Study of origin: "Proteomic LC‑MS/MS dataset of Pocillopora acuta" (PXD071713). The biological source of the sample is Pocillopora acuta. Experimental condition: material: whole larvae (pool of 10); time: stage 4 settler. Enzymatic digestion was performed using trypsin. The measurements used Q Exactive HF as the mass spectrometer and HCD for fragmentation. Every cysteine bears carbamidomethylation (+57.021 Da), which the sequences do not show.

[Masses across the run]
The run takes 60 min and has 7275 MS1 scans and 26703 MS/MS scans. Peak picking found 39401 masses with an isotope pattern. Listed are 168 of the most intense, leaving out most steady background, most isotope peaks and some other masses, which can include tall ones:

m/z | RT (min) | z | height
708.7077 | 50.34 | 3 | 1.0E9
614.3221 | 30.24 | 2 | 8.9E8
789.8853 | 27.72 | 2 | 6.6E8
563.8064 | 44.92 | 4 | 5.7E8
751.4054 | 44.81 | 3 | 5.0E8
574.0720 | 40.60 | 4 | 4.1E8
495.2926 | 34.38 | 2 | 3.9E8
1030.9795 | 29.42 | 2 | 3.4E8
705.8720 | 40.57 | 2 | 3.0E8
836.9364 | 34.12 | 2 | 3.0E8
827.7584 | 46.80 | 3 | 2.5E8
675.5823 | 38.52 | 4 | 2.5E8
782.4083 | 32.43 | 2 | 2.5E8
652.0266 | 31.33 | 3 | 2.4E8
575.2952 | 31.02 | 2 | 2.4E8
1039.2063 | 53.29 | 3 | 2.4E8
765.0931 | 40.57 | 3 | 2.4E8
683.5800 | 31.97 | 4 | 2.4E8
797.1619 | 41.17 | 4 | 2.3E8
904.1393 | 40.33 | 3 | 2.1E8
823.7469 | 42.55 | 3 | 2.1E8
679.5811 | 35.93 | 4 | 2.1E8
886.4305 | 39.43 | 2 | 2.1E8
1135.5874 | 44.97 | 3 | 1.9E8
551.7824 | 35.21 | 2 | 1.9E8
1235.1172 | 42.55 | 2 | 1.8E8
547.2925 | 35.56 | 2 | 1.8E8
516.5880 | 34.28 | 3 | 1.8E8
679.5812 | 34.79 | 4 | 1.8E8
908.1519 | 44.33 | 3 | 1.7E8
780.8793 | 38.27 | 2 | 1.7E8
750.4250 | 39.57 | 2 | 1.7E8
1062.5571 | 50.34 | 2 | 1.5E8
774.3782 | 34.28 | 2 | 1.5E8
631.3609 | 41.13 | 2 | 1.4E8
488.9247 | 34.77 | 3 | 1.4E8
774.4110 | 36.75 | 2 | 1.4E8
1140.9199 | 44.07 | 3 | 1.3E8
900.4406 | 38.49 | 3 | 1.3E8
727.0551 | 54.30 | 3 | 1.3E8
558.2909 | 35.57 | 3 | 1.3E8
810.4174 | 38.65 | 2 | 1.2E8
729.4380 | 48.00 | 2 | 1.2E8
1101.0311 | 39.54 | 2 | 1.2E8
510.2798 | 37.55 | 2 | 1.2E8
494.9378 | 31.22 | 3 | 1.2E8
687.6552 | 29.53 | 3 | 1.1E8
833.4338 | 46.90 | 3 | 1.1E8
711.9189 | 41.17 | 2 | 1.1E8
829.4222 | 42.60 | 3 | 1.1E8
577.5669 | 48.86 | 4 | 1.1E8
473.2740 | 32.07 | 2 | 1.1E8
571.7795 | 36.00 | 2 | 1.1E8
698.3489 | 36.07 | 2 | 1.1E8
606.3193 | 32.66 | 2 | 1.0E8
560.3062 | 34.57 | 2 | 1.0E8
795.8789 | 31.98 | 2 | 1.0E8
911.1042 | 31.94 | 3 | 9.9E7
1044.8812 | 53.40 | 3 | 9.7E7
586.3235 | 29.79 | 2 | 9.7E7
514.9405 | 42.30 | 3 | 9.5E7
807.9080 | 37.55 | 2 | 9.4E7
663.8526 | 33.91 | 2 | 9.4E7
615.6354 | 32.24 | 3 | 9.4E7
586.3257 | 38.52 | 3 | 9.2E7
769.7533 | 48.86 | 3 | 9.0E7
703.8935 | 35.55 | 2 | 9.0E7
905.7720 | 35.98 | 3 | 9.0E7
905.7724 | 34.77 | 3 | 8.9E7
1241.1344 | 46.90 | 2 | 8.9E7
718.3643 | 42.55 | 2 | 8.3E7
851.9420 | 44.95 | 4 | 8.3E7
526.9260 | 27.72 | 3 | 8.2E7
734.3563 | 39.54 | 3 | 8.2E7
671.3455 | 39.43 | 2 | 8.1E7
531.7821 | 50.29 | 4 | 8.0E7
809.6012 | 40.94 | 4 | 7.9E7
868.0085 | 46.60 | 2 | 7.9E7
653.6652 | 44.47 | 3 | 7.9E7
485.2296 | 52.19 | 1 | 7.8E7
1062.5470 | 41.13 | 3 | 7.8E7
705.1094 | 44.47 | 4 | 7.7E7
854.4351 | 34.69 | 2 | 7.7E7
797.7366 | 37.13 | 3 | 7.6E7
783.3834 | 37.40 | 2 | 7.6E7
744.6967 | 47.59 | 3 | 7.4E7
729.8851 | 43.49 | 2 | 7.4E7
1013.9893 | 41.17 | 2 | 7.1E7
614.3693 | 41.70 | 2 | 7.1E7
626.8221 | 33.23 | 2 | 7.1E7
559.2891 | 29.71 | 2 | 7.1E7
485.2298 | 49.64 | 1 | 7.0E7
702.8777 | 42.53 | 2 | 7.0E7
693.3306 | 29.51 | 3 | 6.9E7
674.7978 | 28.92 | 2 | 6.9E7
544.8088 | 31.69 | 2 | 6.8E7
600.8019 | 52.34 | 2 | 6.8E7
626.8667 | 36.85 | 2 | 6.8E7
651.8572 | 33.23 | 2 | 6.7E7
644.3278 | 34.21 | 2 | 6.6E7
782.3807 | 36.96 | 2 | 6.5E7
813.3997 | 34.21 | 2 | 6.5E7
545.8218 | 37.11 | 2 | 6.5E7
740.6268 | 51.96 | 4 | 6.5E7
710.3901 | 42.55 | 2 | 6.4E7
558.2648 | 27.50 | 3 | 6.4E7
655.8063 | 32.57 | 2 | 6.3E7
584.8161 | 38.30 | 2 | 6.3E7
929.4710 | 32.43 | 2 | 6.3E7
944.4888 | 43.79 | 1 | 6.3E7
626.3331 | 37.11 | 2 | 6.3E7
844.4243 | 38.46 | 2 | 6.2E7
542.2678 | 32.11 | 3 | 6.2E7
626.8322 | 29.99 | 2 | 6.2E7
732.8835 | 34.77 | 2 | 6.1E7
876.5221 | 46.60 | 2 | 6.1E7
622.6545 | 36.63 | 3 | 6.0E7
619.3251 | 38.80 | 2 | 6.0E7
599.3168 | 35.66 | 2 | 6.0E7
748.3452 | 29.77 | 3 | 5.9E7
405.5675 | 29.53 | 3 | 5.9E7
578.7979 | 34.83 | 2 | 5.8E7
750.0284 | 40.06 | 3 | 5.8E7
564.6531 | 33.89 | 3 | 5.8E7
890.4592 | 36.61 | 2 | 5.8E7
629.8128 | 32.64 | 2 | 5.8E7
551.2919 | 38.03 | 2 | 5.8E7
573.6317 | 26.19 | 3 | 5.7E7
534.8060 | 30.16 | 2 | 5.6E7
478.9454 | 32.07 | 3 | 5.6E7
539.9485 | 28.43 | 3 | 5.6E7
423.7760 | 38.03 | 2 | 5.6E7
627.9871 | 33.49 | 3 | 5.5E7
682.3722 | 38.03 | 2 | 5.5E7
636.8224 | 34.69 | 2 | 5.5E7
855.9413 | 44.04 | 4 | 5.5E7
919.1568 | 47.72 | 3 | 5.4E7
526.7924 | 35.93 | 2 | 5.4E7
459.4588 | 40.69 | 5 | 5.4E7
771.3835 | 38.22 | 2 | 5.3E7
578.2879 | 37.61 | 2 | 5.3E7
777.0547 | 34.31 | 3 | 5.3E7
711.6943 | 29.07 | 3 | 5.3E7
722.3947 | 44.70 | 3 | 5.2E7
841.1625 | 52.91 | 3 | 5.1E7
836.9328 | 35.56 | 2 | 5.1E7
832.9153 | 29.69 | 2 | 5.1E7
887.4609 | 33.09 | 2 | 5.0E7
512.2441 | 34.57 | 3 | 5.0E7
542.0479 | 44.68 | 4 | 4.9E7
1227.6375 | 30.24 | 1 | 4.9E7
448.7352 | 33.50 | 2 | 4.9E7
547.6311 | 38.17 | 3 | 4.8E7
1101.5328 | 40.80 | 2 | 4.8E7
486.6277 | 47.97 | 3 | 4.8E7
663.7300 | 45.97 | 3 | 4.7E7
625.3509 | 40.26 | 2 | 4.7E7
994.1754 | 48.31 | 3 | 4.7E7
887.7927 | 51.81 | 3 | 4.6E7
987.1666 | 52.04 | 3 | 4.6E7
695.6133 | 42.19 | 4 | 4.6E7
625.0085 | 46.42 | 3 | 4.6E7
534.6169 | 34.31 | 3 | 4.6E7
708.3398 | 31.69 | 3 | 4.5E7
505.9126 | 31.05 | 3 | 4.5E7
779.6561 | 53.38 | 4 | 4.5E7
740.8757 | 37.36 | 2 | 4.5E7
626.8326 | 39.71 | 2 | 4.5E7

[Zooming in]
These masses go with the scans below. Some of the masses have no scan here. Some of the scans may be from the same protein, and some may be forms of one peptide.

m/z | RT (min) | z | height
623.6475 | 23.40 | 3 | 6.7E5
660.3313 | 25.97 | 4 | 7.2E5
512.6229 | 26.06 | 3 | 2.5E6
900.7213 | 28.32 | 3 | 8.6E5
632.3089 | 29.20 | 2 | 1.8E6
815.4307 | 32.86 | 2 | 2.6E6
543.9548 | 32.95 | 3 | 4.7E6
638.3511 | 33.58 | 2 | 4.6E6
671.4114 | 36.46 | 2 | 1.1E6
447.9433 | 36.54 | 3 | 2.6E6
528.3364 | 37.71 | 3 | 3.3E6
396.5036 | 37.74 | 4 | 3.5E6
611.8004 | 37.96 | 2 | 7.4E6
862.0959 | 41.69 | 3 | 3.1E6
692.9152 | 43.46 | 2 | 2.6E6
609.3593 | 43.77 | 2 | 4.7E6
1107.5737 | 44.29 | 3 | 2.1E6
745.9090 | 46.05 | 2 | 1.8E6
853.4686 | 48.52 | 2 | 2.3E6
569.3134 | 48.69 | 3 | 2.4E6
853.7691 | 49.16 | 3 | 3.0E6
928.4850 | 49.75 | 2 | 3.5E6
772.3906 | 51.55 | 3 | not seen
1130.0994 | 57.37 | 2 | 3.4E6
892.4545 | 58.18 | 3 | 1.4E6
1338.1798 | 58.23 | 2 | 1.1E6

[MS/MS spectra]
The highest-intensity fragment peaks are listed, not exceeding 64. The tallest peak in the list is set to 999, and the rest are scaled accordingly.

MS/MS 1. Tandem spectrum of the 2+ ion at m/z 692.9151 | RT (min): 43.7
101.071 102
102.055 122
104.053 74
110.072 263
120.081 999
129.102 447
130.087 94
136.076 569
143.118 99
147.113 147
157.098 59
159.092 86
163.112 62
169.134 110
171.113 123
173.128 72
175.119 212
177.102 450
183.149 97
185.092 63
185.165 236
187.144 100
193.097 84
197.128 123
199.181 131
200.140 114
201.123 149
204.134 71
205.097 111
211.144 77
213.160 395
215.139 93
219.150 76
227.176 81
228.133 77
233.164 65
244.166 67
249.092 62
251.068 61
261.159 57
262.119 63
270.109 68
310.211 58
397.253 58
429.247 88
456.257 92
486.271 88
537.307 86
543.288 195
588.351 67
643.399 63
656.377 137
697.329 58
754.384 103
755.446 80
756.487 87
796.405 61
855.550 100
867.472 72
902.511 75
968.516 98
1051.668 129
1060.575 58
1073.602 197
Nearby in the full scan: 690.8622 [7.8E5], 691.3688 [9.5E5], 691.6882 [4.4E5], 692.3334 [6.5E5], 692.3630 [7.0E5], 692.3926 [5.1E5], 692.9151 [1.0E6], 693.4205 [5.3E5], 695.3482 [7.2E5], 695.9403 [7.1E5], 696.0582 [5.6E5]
Fragment ions:
- y1 +K, 147.113
- y2 +G, 204.134
- y11, 1073.602
- y11 2+, 537.307
- b2 +VL, 213.160
- y1-H2O, 129.102
- y1-NH3, 130.087
- a2, 185.165
- immonium M, 104.053
Peptide call: VLVPSTMVGAIIGK (good)

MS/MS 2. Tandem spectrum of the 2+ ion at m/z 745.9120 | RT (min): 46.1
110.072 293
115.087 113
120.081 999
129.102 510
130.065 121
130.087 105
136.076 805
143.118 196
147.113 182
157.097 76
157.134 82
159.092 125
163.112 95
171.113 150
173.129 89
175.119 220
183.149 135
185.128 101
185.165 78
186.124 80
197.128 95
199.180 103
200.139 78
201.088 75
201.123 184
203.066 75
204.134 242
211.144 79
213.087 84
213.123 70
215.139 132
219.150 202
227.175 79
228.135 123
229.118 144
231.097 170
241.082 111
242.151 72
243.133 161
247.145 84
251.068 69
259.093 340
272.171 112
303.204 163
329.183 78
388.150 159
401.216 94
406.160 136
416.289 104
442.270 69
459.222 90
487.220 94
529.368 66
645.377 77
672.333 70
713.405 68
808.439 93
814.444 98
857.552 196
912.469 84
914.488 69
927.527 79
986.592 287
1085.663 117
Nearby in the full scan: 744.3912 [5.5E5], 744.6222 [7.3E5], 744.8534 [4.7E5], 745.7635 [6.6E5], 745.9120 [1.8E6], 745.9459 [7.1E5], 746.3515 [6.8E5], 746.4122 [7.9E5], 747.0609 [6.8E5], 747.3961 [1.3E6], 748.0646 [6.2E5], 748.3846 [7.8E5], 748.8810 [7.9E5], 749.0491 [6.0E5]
Fragment ions:
- y1 +K, 147.113
- y2 +G, 204.134
- y3 +V, 303.204
- y4 +L, 416.289
- y5 +L, 529.368
- y8 +LSQ, 857.552
- y9 +E, 986.592
- y10 +V, 1085.663
- b2 +EE, 259.093
- b3 +F, 406.160
- y1-H2O, 129.102
- y1-NH3, 130.087
- y2-H2O, 186.124
- b2-H2O, 241.082
- b3-H2O, 388.150
- b4-H2O, 487.220
- a2, 231.097
- LSQ internal, 329.183
- LSQL internal, 442.270
- immonium F, 120.081
Peptide call: EEFVELSQLLVGK (firm)

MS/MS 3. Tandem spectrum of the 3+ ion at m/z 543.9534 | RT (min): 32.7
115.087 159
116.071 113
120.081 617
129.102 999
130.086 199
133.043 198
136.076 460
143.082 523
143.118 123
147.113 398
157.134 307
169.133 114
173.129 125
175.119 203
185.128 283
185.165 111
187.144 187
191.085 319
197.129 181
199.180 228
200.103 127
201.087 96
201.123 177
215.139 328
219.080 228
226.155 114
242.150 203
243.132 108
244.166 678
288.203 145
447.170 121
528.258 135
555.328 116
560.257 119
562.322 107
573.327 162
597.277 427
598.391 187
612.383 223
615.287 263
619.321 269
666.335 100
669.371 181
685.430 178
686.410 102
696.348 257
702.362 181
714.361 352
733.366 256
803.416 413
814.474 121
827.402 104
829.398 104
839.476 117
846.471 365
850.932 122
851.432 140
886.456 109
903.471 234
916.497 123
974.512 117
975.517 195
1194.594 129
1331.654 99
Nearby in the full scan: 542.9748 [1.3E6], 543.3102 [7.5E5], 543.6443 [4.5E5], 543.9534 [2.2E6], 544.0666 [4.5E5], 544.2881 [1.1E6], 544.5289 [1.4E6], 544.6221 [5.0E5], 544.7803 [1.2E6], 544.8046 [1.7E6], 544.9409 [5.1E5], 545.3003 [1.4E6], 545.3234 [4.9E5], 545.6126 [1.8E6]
Fragment ions:
- y1 +K, 147.113
- y2 +P, 244.166
- y5 +SEI, 573.327
- y6 +E, 702.362
- y7 +T, 803.416
- y8 +I, 916.497
- b5, 528.258
- b6 +S, 615.287
- b7 +V, 714.361
- y1-H2O, 129.102
- y1-NH3, 130.086
- y2-H2O, 226.155
- b6-H2O, 597.277
- b7-H2O, 696.348
- b14-H2O 2+, 733.366
- TESE internal, 447.170
- immonium F, 120.081
Peptide call: HGFSVSVITESEIPK (firm)

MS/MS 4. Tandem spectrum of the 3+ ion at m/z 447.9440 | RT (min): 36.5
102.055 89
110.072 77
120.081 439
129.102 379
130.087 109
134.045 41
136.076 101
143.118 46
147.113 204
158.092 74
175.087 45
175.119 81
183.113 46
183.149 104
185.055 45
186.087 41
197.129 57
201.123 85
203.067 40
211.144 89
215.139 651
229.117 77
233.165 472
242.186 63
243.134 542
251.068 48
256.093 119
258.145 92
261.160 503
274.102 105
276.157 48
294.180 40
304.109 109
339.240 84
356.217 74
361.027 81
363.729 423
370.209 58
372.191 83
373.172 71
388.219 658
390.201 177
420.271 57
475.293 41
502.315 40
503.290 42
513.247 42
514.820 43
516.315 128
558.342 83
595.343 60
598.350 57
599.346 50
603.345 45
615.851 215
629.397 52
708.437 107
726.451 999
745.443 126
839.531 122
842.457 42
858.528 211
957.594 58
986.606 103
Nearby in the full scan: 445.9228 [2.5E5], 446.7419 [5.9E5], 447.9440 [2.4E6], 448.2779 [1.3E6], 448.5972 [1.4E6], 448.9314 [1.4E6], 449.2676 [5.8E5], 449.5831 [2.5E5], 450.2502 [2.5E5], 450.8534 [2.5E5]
Fragment ions:
- y1 +K, 147.113
- y4 +PGS, 388.219
- y5 +K, 516.315
- y6 +L, 629.397
- y7 +P, 726.451
- y7 2+, 363.729
- y8 +I, 839.531
- y8 2+, 420.271
- y9 +F, 986.606
- b2 +IE, 243.134
- b3 +I, 356.217
- b4 +F, 503.290
- y1-H2O, 129.102
- y1-NH3, 130.087
- y4-H2O, 370.209
- y7-H2O, 708.437
- a2, 215.139
- a4, 475.293
- IP-CO internal, 183.149
- IP internal, 211.144
- IF-CO internal, 233.165
- LK internal, 242.186
- IF internal, 261.160
- PLK internal, 339.240
- EIF-H2O internal, 372.191
- EIF internal, 390.201
- immonium E, 102.055
- immonium F, 120.081
Peptide call: IEIFIPLKPGSK (firm)
Likely co-fragmented peptide: IDSAVLKDILEK/3 at m/z 448.60, with b2 229.117, y2 276.157, y6 745.443, b8 842.457, y7 858.528, y8 957.594

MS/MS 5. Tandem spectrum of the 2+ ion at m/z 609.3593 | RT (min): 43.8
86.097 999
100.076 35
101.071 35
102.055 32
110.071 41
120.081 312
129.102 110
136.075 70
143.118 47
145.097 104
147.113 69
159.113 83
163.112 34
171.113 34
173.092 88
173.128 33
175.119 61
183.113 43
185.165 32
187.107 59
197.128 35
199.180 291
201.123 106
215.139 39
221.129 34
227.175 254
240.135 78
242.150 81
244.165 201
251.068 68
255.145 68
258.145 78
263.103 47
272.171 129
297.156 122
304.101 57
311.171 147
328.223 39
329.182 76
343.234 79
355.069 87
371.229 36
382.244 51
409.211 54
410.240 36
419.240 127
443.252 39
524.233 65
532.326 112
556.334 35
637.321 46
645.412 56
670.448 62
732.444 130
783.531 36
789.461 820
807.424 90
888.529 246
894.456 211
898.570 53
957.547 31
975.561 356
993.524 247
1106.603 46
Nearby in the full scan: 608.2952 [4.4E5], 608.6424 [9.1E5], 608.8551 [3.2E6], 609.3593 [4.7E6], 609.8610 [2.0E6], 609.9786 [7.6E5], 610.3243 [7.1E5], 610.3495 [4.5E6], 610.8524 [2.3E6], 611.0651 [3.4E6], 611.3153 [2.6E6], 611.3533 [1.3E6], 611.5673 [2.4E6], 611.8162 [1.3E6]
Fragment ions:
- y1 +K, 147.113
- y2 +P, 244.165
- y3 +V, 343.234
- y6 +TLI, 670.448
- y7 +I, 783.531
- b2 +AT, 173.092
- y1-H2O, 129.102
- a2, 145.097
- ITL internal, 328.223
- DITL internal, 443.252
- immonium L/I, 86.097
- immonium F, 120.081
Peptide call: ATFDITLIVPK (firm)

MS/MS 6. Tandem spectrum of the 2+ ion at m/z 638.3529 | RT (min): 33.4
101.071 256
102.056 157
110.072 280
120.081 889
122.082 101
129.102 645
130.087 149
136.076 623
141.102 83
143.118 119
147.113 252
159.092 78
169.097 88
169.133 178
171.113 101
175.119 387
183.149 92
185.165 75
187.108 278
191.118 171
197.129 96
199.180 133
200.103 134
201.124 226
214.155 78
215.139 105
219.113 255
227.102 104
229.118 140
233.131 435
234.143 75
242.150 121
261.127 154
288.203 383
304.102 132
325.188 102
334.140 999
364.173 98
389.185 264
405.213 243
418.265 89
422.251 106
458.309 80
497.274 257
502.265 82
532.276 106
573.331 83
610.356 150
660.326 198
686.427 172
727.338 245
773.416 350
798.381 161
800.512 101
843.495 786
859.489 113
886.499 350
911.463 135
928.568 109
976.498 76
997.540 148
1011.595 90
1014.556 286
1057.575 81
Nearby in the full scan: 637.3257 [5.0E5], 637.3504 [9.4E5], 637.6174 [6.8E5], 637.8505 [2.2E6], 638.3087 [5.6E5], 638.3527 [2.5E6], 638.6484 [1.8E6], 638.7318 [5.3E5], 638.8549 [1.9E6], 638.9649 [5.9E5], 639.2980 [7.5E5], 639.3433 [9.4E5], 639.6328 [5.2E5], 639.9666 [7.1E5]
Fragment ions:
- y1 +R, 175.119
- y4 +AIV, 458.309
- y5 +D, 573.331
- y6 +L, 686.427
- b2 +AQ, 200.103
- y9-NH3, 1057.575
- b7-H2O, 798.381
- immonium Q, 101.071
Peptide call: AQM[Oxidation]QILDAIVR as its M+2 isotope (fair)

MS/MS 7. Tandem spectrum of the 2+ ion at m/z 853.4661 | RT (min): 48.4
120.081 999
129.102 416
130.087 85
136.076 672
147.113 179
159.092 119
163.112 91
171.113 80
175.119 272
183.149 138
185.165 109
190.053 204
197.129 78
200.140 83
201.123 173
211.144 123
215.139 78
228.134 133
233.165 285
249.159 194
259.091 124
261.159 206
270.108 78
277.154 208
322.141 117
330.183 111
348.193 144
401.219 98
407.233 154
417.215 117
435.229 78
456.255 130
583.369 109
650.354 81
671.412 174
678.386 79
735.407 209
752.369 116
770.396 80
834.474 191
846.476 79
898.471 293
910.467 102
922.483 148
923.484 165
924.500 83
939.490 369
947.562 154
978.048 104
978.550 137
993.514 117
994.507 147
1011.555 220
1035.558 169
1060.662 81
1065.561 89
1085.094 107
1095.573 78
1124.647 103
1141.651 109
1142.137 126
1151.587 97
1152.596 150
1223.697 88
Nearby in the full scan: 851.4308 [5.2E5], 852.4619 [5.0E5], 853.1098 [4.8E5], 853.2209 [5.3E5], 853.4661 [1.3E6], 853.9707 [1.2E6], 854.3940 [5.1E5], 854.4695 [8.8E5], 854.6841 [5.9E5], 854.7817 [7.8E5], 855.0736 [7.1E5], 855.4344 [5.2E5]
Fragment ions:
- y1 +K, 147.113
- y3 +M[Oxidation]L, 407.233
- y6 +SAL, 678.386
- y7 +G, 735.407
- y8 +Y, 898.471
- y9 +L, 1011.555
- y10 +L, 1124.647
- b2 +FL, 261.159
- b3 +S, 348.193
- y1-H2O, 129.102
- y1-NH3, 130.087
- y7-CH4SO, 671.412
- y8-CH4SO, 834.474
- y9-CH4SO, 947.562
- y11-CH4SO, 1223.697
- b3-H2O, 330.183
- b4-H2O, 401.219
- a2, 233.165
- SAY internal, 322.141
- immonium F, 120.081
- immonium Y, 136.076
Peptide call: FLSAYLLYGSALM[Oxidation]LK (firm)

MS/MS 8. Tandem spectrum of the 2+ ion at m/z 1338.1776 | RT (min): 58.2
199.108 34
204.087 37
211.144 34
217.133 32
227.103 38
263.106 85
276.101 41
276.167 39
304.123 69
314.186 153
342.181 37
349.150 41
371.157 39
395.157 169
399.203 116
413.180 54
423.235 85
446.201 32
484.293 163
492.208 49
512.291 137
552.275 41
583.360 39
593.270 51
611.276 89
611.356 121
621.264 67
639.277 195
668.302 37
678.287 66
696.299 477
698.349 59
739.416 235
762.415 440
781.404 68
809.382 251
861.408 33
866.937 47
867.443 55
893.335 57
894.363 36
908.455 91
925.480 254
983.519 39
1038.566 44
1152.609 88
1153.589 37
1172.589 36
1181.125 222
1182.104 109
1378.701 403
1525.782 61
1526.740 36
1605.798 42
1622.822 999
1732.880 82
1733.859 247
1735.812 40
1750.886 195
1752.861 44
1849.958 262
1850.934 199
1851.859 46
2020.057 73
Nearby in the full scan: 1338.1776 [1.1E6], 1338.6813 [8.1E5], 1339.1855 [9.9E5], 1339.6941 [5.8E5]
Fragment ions:
- y2 +TR, 276.167
- y3 +F, 423.235
- y4 +E, 552.275
- y6 +PL, 762.415
- y8 +IY, 1038.566
- y9 +N, 1152.609
- y11 +PE, 1378.701
- y12 +F, 1525.782
- y13 +P, 1622.822
- y15 +VQ, 1849.958
- y17 +GI, 2020.057
- y20 2+ +PPF, 1181.125
- b9, 925.480
- b16, 1750.886
- y13-NH3, 1605.798
- y14-H2O 2+, 866.937
- b4-NH3, 395.157
- b5-NH3, 492.208
- b6-NH3, 639.277
- b7-NH3, 696.299
- b8-NH3, 809.382
- b9-NH3, 908.455
- b16-H2O, 1732.880
- b16-NH3, 1733.859
- EP-CO internal, 199.108
- PL internal, 211.144
- EP internal, 227.103
- PPF internal, 342.181
- PPFG internal, 399.203
- PPFGI internal, 512.291
- PPFGIV internal, 611.356
- PFPENI internal, 698.349
- y14-H2O 2+ isotope, 867.443
Peptide call: QGEPPFGIVQPFPENIYPLEFTR (firm)

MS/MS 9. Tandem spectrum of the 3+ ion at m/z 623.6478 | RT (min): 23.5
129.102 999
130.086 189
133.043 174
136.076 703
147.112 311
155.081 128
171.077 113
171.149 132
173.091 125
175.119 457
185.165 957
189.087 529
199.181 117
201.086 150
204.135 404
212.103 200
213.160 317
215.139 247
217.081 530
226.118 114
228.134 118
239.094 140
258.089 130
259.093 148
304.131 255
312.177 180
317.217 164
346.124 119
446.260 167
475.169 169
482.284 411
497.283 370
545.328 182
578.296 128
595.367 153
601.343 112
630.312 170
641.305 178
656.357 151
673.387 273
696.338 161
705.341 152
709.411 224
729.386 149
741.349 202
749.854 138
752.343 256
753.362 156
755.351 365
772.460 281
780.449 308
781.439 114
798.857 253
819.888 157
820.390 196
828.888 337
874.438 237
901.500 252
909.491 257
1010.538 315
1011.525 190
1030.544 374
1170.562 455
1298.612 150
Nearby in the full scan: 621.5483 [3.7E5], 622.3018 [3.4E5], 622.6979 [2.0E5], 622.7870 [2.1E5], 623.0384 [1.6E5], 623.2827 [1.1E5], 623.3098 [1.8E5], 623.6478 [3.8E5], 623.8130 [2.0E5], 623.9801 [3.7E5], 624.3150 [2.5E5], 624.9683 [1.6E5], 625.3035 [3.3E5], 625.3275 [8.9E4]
Fragment ions:
- y1 +R, 175.119
- y2 +H, 312.177
- y4 +GI, 482.284
- y5 +L, 595.367
- y6 +N, 709.411
- y7 +A, 780.449
- y8 +E, 909.491
- y9 +T, 1010.538
- y10 +C, 1170.562
- y13 2+ +AEQ, 749.854
- y15 2+ +GT, 828.888
- b2 +IV, 213.160
- y11-NH3 2+, 641.305
- y13-NH3 2+, 741.349
- y15-H2O 2+, 819.888
- a2, 185.165
- immonium C(cam), 133.043
- y15-H2O 2+ isotope, 820.390
Peptide call: IVGTAEQCTEANLGIHR (firm)

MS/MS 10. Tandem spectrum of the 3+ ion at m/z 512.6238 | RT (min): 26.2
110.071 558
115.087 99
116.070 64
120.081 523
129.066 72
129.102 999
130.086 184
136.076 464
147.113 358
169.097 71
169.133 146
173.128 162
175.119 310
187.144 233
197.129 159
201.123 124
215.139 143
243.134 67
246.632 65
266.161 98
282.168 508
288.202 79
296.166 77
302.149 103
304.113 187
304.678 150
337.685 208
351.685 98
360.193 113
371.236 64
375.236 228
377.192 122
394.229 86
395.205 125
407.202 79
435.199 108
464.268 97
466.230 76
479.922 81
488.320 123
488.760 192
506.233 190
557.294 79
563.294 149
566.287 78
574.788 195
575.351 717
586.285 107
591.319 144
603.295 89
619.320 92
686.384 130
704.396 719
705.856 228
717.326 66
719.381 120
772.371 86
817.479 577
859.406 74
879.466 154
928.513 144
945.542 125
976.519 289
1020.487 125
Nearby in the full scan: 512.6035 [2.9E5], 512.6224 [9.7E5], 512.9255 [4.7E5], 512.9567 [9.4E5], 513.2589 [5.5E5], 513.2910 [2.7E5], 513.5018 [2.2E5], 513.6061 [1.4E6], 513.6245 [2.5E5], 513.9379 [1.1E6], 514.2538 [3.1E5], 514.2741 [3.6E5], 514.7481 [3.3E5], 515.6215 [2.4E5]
Fragment ions:
- y1 +R, 175.119
- y2 +I, 288.202
- y3 +S, 375.236
- y4 +L, 488.320
- y5 +S, 575.351
- y6 +E, 704.396
- y7 +L, 817.479
- y8 +Q, 945.542
- b2 +HK, 266.161
- b3 +E, 395.205
- b4 2+ +P, 246.632
- b5 +V, 591.319
- b5 2+, 296.166
- b6 +Q, 719.381
- b6 2+, 360.193
- y6-H2O, 686.384
- y8-NH3, 928.513
- y8-H2O 2+, 464.268
- b3-H2O, 377.192
- b6-NH3 2+, 351.685
- immonium H, 110.071
Peptide call: HKEPVQLESLSIR (firm)

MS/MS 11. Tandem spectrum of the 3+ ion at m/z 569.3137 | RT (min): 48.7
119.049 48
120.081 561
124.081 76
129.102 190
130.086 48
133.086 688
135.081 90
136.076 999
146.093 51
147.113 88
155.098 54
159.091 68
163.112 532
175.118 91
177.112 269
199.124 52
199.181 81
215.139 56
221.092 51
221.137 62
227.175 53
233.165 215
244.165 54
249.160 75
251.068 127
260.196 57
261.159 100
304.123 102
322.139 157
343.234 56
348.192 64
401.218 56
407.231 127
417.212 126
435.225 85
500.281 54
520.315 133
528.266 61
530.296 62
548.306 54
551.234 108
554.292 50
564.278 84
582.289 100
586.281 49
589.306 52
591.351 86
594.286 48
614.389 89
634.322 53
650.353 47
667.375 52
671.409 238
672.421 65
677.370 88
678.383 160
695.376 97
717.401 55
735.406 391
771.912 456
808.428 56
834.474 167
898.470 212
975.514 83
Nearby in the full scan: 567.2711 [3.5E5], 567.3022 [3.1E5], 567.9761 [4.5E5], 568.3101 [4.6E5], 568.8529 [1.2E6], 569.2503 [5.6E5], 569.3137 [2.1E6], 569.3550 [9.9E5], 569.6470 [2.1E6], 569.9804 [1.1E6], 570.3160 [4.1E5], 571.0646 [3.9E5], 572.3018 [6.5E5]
Same neutral mass as scan 7, in a different charge state and at about the same time. Recurring here: scan 7's b2, b3, y1, y3, y6, y7 and y8.
Fragment ions:
- y1 +K, 147.113
- y2 +L, 260.196
- y3 +M[Oxidation], 407.231
- y4 +L, 520.315
- y5 +A, 591.351
- y6 +S, 678.383
- y7 +G, 735.406
- y8 +Y, 898.470
- b2 +FL, 261.159
- b3 +S, 348.192
- b5 +AY, 582.289
- b6 +L, 695.376
- y1-H2O, 129.102
- y1-NH3, 130.086
- y3-CH4SO, 343.234
- y6-CH4SO, 614.389
- y7-CH4SO, 671.409
- y7-H2O, 717.401
- y8-CH4SO, 834.474
- b4-H2O, 401.218
- b5-H2O, 564.278
- b6-H2O, 677.370
- a2, 233.165
- a5, 554.292
- a6, 667.375
- LL-CO internal, 199.181
- YG internal, 221.092
- LL internal, 227.175
- SAY internal, 322.139
- LSAY internal, 435.225
- immonium F, 120.081
- immonium Y, 136.076
Peptide call: FLSAYLLYGSALM[Oxidation]LK (firm)

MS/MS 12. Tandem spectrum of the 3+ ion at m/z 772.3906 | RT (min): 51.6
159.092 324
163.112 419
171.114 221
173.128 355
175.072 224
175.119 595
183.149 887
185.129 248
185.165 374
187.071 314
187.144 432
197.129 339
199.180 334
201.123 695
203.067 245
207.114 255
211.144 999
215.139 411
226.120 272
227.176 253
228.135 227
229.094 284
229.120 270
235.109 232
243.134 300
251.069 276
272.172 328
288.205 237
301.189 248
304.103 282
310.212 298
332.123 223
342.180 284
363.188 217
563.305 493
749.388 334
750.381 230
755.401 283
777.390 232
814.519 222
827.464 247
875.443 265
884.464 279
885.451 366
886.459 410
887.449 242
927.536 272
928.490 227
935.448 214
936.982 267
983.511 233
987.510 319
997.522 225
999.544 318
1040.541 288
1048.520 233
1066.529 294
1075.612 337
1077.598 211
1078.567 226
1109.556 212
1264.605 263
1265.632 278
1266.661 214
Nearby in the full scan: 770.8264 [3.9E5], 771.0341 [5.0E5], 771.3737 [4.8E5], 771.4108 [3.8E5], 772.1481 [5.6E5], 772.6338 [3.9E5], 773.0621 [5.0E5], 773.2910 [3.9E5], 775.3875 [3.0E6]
Fragment ions:
- y1 +R, 175.119
- y2 +P, 272.172
- y5 +HGP, 563.305
- y9, 1066.529
- y11 +AQ, 1265.632
- y17 2+, 987.510
- b2 +NN, 229.094
- b3 +L, 342.180
- y9-H2O, 1048.520
Peptide call: NNLIEFFTAAQNEFIHGPPR (good)

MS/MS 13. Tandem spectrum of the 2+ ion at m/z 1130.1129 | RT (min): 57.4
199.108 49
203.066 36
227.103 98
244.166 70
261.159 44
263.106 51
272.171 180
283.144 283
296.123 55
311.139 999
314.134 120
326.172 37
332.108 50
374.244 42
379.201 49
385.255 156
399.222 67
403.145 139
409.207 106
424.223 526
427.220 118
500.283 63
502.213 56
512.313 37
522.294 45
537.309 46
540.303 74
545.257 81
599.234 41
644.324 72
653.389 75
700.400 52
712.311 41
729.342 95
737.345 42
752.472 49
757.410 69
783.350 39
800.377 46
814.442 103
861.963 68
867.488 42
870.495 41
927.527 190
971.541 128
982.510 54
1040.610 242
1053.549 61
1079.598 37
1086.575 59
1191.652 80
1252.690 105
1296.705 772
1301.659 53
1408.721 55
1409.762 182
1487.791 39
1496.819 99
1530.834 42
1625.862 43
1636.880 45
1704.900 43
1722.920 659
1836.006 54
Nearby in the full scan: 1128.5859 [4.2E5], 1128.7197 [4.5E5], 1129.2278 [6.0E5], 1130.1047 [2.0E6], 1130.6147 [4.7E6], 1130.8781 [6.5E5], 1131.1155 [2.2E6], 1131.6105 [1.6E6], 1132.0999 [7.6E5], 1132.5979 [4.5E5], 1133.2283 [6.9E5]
Fragment ions:
- y2 +PK, 244.166
- y5 +DDA, 545.257
- y6 +V, 644.324
- y7 +L, 757.410
- y8 +L, 870.495
- y9 +T, 971.541
- y10 +D, 1086.575
- y12 +PL, 1296.705
- y14 +SL, 1496.819
- y15 +E, 1625.862
- y16 +P, 1722.920
- y16 2+, 861.963
- y17 +L, 1836.006
- b2 +YF, 311.139
- b3 +I, 424.223
- b4 +L, 537.309
- y16-H2O, 1704.900
- a2, 283.144
- PE-CO internal, 199.108
- PE internal, 227.103
- FI internal, 261.159
- PES-H2O internal, 296.123
- PES internal, 314.134
- PLD internal, 326.172
- FIL internal, 374.244
- LPES internal, 427.220
- PLDTL internal, 540.303
- PLDTLL internal, 653.389
Peptide call: YFILPESLPLDTLLVDDAPK (firm)

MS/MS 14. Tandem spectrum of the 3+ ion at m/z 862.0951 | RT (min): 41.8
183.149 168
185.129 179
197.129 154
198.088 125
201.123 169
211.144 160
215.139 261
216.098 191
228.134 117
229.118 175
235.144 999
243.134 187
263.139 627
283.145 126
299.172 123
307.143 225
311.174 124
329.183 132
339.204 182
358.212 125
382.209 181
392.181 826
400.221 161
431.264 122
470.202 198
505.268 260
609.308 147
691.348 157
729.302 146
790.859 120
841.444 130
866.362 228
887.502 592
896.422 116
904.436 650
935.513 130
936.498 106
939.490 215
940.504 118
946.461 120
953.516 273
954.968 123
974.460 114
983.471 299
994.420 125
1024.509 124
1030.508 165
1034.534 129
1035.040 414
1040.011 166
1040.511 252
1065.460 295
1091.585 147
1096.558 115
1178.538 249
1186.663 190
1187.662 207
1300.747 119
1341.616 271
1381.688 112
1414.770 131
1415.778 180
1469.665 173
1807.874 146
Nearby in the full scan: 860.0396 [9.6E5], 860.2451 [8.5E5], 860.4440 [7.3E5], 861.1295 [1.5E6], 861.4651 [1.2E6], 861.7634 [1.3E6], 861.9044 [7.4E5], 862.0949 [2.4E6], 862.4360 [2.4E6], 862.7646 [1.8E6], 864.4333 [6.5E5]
Fragment ions:
- y2 +CK, 307.143
- y3 +Y, 470.202
- y5 +CV, 729.302
- y6 +H, 866.362
- y7 +Q, 994.420
- y8 +A, 1065.460
- y9 +L, 1178.538
- y10 +Y, 1341.616
- y11 +Q, 1469.665
- y14 +PLQ, 1807.874
- y14 2+, 904.436
- y15 2+ +T, 954.968
- y16 2+ +G, 983.471
- y17 2+ +I, 1040.011
- y18 2+ +I, 1096.558
- b2 +YV, 263.139
- b3 +E, 392.181
- b4 +I, 505.268
- y12-NH3 2+, 790.859
- y15-NH3 2+, 946.461
- y16-H2O 2+, 974.460
- a2, 235.144
- PL-CO internal, 183.149
- LA internal, 185.129
- VE-CO internal, 201.123
- PL internal, 211.144
- EI-CO internal, 215.139
- VE internal, 229.118
- EI internal, 243.134
- PLQ internal, 339.204
- y17 2+ isotope, 1040.511
Peptide call: YVEIIGTPLQQYLAQHCVYCK as its M+1 isotope (firm)

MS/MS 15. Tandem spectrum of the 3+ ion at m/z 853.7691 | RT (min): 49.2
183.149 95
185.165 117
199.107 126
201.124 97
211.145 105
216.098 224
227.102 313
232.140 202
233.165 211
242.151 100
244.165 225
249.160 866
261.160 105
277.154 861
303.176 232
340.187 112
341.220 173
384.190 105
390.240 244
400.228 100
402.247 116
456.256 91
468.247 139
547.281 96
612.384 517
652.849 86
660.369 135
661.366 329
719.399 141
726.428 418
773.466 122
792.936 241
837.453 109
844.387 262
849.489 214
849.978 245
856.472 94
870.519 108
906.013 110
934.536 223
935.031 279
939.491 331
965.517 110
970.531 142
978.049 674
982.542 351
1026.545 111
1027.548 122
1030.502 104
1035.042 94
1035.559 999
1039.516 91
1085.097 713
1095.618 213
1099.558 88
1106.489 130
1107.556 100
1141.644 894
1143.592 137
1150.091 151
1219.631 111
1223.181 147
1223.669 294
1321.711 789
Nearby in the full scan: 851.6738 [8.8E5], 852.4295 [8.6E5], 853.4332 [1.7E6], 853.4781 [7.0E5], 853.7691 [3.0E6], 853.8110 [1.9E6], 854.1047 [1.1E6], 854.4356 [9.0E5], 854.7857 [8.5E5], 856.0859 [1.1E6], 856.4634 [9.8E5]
Fragment ions:
- y2 +QR, 303.176
- y3 +V, 402.247
- y5 +PL, 612.384
- y6 +N, 726.428
- y8 +QQ, 982.542
- y9 +L, 1095.618
- y11 +PE, 1321.711
- y11 2+, 661.366
- b3 +SGA, 216.098
- y7-NH3, 837.453
- y8-NH3, 965.517
- y11-NH3 2+, 652.849
- b11-H2O, 1106.489
- GAL internal, 242.151
- LPE internal, 340.187
- LVQ internal, 341.220
- PELQ internal, 468.247
Peptide call: SGALSVDEFMSLPELQQNPLVQR as its M+1 isotope (good)

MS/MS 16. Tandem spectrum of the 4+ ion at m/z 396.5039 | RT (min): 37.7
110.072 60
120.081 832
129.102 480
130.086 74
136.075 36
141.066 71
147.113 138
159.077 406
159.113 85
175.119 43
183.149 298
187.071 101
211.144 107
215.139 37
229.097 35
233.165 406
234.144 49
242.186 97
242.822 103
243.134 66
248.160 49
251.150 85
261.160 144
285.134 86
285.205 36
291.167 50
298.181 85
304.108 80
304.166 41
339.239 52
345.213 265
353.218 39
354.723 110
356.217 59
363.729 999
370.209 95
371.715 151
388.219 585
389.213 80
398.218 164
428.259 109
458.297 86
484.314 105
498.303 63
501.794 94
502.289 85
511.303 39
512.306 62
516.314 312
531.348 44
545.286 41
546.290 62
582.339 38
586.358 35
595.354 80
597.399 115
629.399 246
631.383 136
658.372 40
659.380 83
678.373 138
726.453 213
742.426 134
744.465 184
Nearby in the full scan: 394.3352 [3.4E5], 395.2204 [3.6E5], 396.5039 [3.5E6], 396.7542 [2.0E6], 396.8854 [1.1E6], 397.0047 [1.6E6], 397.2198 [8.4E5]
Against scan 4, the neutral mass is about 241.18 Da heavier. Recurring here: scan 4's y1, y4, y5, y6, y7 and y7 2+. Shifted by that mass: scan 4's b2 to 484.314 (b4 here), b3 to 597.399 (b5 here), b4 to 744.465 (b6 here).
Fragment ions:
- y1 +K, 147.113
- y2 +S, 234.144
- y3 +G, 291.167
- y4 +P, 388.219
- y5 +K, 516.314
- y6 +L, 629.399
- y7 +P, 726.453
- y7 2+, 363.729
- y7 3+, 242.822
- b2 +LK, 242.186
- b4 +IE, 484.314
- b5 +I, 597.399
- b6 +F, 744.465
- y1-H2O, 129.102
- y1-NH3, 130.086
- y4-H2O, 370.209
- y5-H2O, 498.303
- y7-H2O 2+, 354.723
- IP-CO internal, 183.149
- IP internal, 211.144
- IE-CO internal, 215.139
- IF-CO internal, 233.165
- IE internal, 243.134
- IF internal, 261.160
- PLK internal, 339.239
- IEI internal, 356.217
- immonium F, 120.081
Peptide call: LKIEIFIPLKPGSK (firm)
Likely co-fragmented peptide: DAFLFHIPTK/3 at m/z 396.88, with b2 187.071, y2 248.160, y3 345.213, y4 458.297, y5 595.354, y6 742.426

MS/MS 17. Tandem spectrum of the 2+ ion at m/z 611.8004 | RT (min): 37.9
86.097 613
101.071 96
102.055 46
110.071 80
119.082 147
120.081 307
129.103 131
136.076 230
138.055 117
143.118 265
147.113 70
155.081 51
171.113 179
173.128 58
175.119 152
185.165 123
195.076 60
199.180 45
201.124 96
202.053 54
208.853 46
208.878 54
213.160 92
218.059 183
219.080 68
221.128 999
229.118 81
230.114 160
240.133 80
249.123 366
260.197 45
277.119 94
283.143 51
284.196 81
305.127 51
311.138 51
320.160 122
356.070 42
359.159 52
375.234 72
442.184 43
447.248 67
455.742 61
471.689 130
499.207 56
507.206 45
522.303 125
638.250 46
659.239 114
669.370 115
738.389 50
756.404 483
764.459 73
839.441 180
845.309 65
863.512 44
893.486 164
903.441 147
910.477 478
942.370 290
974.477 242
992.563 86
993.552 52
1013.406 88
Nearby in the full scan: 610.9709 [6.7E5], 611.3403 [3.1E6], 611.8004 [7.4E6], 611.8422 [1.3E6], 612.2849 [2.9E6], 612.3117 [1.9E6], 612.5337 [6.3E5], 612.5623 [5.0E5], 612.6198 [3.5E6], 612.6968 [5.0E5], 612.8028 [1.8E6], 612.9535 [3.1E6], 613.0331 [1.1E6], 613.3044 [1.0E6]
Fragment ions:
- y1 +R, 175.119
- y3 +TV, 375.234
- y4 +F, 522.303
- y5 +F, 669.370
- y6 +S, 756.404
- y7 +M[Oxidation], 903.441
- y8 +A, 974.477
- b2 +TF, 249.123
- b3 +A, 320.160
- y6-H2O, 738.389
- y7-CH4SO, 839.441
- y8-CH4SO, 910.477
- a2, 221.128
- immonium F, 120.081
Peptide call: TFAM[Oxidation]SFFTVR (firm)

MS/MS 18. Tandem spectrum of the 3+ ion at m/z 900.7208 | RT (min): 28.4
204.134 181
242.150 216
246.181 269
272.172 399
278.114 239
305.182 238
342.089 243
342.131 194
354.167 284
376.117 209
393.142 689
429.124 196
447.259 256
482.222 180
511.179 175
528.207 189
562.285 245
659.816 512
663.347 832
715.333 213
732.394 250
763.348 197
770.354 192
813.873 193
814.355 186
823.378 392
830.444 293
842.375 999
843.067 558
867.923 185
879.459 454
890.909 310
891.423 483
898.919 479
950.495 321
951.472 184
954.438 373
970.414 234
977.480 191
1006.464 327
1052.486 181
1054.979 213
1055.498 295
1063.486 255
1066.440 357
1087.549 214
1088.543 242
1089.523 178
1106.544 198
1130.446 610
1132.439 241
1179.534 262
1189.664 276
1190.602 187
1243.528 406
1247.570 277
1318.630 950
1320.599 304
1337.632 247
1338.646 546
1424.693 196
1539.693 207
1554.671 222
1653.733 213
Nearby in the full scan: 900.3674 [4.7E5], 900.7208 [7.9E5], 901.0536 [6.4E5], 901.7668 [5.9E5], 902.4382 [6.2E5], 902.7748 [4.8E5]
Fragment ions:
- y2 +VK, 246.181
- y4 +NS, 447.259
- y5 +D, 562.285
- y7 +AV, 732.394
- y8 +F, 879.459
- y9 +A, 950.495
- y10 +H, 1087.549
- y13 +YEC, 1539.693
- y13 2+, 770.354
- y14 2+ +S, 813.873
- y15 2+ +G, 842.375
- y16 2+ +L, 898.919
- y18 2+ +SQ, 1006.464
- y19 2+ +N, 1063.486
- y17-NH3 2+, 954.438
- y19-NH3 2+, 1054.979
- b3-H2O, 342.089
- b4-H2O, 429.124
- y10 isotope, 1088.543
Peptide call: EDDSQNSQLGSYECHAFAVDNSVK (firm)

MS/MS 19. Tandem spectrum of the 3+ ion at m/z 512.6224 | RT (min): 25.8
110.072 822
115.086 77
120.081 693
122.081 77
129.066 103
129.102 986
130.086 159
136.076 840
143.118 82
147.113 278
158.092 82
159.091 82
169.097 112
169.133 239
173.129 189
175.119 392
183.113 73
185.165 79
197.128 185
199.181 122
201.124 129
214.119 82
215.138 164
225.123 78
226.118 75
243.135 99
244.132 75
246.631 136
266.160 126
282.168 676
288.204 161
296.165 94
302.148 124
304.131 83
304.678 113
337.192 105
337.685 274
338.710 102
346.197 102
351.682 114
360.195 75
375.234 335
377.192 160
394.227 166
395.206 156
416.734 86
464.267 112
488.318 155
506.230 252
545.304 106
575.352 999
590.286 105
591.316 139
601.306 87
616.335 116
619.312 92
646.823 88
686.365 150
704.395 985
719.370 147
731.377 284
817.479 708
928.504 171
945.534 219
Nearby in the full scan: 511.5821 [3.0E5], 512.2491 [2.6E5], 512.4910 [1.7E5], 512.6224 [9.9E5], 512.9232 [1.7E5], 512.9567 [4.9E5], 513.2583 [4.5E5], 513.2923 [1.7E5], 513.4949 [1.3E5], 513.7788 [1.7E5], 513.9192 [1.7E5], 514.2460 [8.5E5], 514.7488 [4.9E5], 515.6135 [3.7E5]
The same precursor as scan 10 and at about the same time. Shared peaks include that scan's y1, y2, y3, y4, y5, y6, y7 and y8.
Fragment ions:
- y1 +R, 175.119
- y2 +I, 288.204
- y3 +S, 375.234
- y4 +L, 488.318
- y5 +S, 575.352
- y6 +E, 704.395
- y7 +L, 817.479
- y8 +Q, 945.534
- b2 +HK, 266.160
- b3 +E, 395.206
- b4 2+ +P, 246.631
- b5 +V, 591.316
- b5 2+, 296.165
- b6 +Q, 719.370
- b6 2+, 360.195
- b7 2+ +L, 416.734
- y1-NH3, 158.092
- y8-NH3, 928.504
- y8-H2O 2+, 464.267
- b3-H2O, 377.192
- b6-NH3 2+, 351.682
- PV-CO internal, 169.133
- SL-CO internal, 173.129
- SL-H2O internal, 183.113
- PV internal, 197.128
- SL internal, 201.124
- LE-CO internal, 215.138
- LE-H2O internal, 225.123
- LE internal, 243.135
- immonium H, 110.072
Peptide call: HKEPVQLESLSIR (firm)

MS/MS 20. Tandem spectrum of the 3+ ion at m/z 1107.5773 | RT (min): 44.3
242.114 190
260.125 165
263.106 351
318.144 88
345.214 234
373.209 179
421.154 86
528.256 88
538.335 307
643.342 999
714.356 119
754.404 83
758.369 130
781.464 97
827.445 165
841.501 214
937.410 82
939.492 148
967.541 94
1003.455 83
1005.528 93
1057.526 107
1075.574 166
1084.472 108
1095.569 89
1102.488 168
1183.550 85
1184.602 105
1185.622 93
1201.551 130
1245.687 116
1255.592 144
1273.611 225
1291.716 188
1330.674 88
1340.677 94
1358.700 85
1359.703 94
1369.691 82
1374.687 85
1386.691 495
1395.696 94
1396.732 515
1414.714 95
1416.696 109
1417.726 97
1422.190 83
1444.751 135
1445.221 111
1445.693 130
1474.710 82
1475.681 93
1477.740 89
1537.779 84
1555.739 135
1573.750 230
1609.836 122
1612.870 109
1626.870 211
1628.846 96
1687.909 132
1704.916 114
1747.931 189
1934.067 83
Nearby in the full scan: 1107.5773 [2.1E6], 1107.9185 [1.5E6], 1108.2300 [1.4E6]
Fragment ions:
- y6, 643.342
- y7 +D, 758.369
- y13, 1396.732
- y15 +NV, 1609.836
- y18 +PKV, 1934.067
- y18 2+, 967.541
- b5, 528.256
- b7 +SV, 714.356
- b8 +I, 827.445
- b10 +TE, 1057.526
- b12 +SE, 1273.611
- b13 +I, 1386.691
- b12-H2O, 1255.592
- a13, 1358.700
- SVSV internal, 373.209
- PKVNV internal, 538.335
- a13 isotope, 1359.703
Peptide call: HGFSVSVITESEIPKVNVPDSILLDPGDNIK as its M+1 isotope (good)

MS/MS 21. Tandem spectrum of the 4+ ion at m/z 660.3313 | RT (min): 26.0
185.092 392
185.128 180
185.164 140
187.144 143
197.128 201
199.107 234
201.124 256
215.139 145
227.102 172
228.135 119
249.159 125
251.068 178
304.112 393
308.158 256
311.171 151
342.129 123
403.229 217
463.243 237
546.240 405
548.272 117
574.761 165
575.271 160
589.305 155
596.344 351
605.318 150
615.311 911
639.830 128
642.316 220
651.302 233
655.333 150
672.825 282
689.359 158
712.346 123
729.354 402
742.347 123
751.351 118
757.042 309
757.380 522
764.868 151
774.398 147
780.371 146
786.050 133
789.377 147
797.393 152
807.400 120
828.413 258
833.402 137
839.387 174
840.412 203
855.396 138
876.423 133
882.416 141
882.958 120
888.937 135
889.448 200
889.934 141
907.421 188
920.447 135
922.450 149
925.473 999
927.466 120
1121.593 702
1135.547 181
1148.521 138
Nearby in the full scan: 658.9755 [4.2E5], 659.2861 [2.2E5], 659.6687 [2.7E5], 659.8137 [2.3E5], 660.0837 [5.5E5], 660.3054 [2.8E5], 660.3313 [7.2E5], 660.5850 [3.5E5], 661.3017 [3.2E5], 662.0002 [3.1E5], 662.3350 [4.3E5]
Fragment ions:
- y3 +VER, 403.229
- y5 +PD, 615.311
- y5 2+, 308.158
- y6 +N, 729.354
- y7 +V, 828.413
- y8 +P, 925.473
- y8 2+, 463.243
- y10 +PV, 1121.593
- y16 2+, 882.958
- y20 3+, 757.042
- y21 3+ +S, 786.050
- b2 +AL, 185.128
- b15 2+, 807.400
- b8-H2O, 855.396
- PVN internal, 311.171
- PED internal, 342.129
- y20 3+ isotope, 757.380
Peptide call: ALPSPEDYGKDNTKPVPVNPDVER as its M+1 isotope (fair); or ALPSPEDYGKDN[Deamidated]TKPVPVNPDVER (speculative)
Deamidation and a 13C precursor both add about 1 Da.

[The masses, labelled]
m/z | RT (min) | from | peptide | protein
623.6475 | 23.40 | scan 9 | IVGTAEQCTEANLGIHR | K Homology domain-containing protein (A0A3M6U120)
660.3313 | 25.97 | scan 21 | ALPSPEDYGKDNTKPVPVNPDVER as its M+1 isotope (uncertain) | Microsomal glutathione S-transferase 1 (A0A3M6U213), if the peptide is right
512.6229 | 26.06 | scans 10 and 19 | HKEPVQLESLSIR | Small nuclear ribonucleoprotein Sm D1 (A0A3M6UNH4)
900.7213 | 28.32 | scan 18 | EDDSQNSQLGSYECHAFAVDNSVK | a variant or close relative of Ig-like domain-containing protein (A0AAU9VXM8)
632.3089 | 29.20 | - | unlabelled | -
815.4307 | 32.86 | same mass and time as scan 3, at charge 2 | HGFSVSVITESEIPK | Ig-like domain-containing protein (A0AAU9VXM8)
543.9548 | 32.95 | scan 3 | HGFSVSVITESEIPK | Ig-like domain-containing protein (A0AAU9VXM8)
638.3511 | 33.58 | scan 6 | AQM[Oxidation]QILDAIVR as its M+2 isotope (uncertain) | K Homology domain-containing protein (A0A3M6U120), if the peptide is right
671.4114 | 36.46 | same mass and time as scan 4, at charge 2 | IEIFIPLKPGSK | K Homology domain-containing protein (A0A3M6U120)
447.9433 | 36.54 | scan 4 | IEIFIPLKPGSK | K Homology domain-containing protein (A0A3M6U120)
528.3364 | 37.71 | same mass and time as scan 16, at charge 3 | LKIEIFIPLKPGSK | K Homology domain-containing protein (A0A3M6U120)
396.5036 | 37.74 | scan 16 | LKIEIFIPLKPGSK | K Homology domain-containing protein (A0A3M6U120)
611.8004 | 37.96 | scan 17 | TFAM[Oxidation]SFFTVR | Microsomal glutathione S-transferase 1 (A0A3M6U213)
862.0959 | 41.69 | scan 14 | YVEIIGTPLQQYLAQHCVYCK as its M+1 isotope | K Homology domain-containing protein (A0A3M6U120)
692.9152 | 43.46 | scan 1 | VLVPSTMVGAIIGK | K Homology domain-containing protein (A0A3M6U120)
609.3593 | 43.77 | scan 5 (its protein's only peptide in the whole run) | ATFDITLIVPK | Aminopeptidase (A0A3M6UNG0) (rests on one peptide)
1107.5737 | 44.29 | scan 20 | HGFSVSVITESEIPKVNVPDSILLDPGDNIK as its M+1 isotope | Ig-like domain-containing protein (A0AAU9VXM8)
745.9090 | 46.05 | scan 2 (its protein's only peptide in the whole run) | EEFVELSQLLVGK | Uncharacterized protein (A0A3M6UR07) (rests on one peptide)
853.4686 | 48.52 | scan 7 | FLSAYLLYGSALM[Oxidation]LK | Microsomal glutathione S-transferase 1 (A0A3M6U213)
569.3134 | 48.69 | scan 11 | FLSAYLLYGSALM[Oxidation]LK | Microsomal glutathione S-transferase 1 (A0A3M6U213)
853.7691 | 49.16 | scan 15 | SGALSVDEFMSLPELQQNPLVQR as its M+1 isotope | EF-hand domain-containing protein (A0A3M6TBP6)
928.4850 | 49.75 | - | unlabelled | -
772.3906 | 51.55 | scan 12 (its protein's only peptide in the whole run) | NNLIEFFTAAQNEFIHGPPR | Cap-specific mRNA (nucleoside-2'-O-)-methyltransferase 1 (A0A3M6TY04) (rests on one peptide)
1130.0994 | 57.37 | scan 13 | YFILPESLPLDTLLVDDAPK | Small nuclear ribonucleoprotein Sm D1 (A0A3M6UNH4)
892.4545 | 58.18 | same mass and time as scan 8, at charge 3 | QGEPPFGIVQPFPENIYPLEFTR | Ig-like domain-containing protein (A0AAU9VXM8)
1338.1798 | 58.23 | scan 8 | QGEPPFGIVQPFPENIYPLEFTR | Ig-like domain-containing protein (A0AAU9VXM8)

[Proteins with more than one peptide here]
- Scans 1, 4, 9, 14 and 16: 5 peptides of K Homology domain-containing protein (pdam_00012677, A0A3M6U120, Pocillopora damicornis). These scans cover residues 74-87, 120-136, 360-380 and 399-412 of its 492 residues. Scan 6 may belong here too.
- Scans 3, 8, 18 and 20: 4 peptides of Ig-like domain-containing protein (PMEA_00021790, A0AAU9VXM8, Pocillopora meandrina) or of its close relatives.
- Scans 7, 11 and 17: 2 peptides of Microsomal glutathione S-transferase 1 (pdam_00013602, A0A3M6U213, Pocillopora damicornis). These scans cover residues 10-34 of its 150 residues. Scan 21 may belong here too.
- Scans 10, 13 and 19: 2 peptides of Small nuclear ribonucleoprotein Sm D1 (pdam_00014056, A0A3M6UNH4, Pocillopora damicornis). These scans cover residues 49-61 and 67-86 of its 138 residues.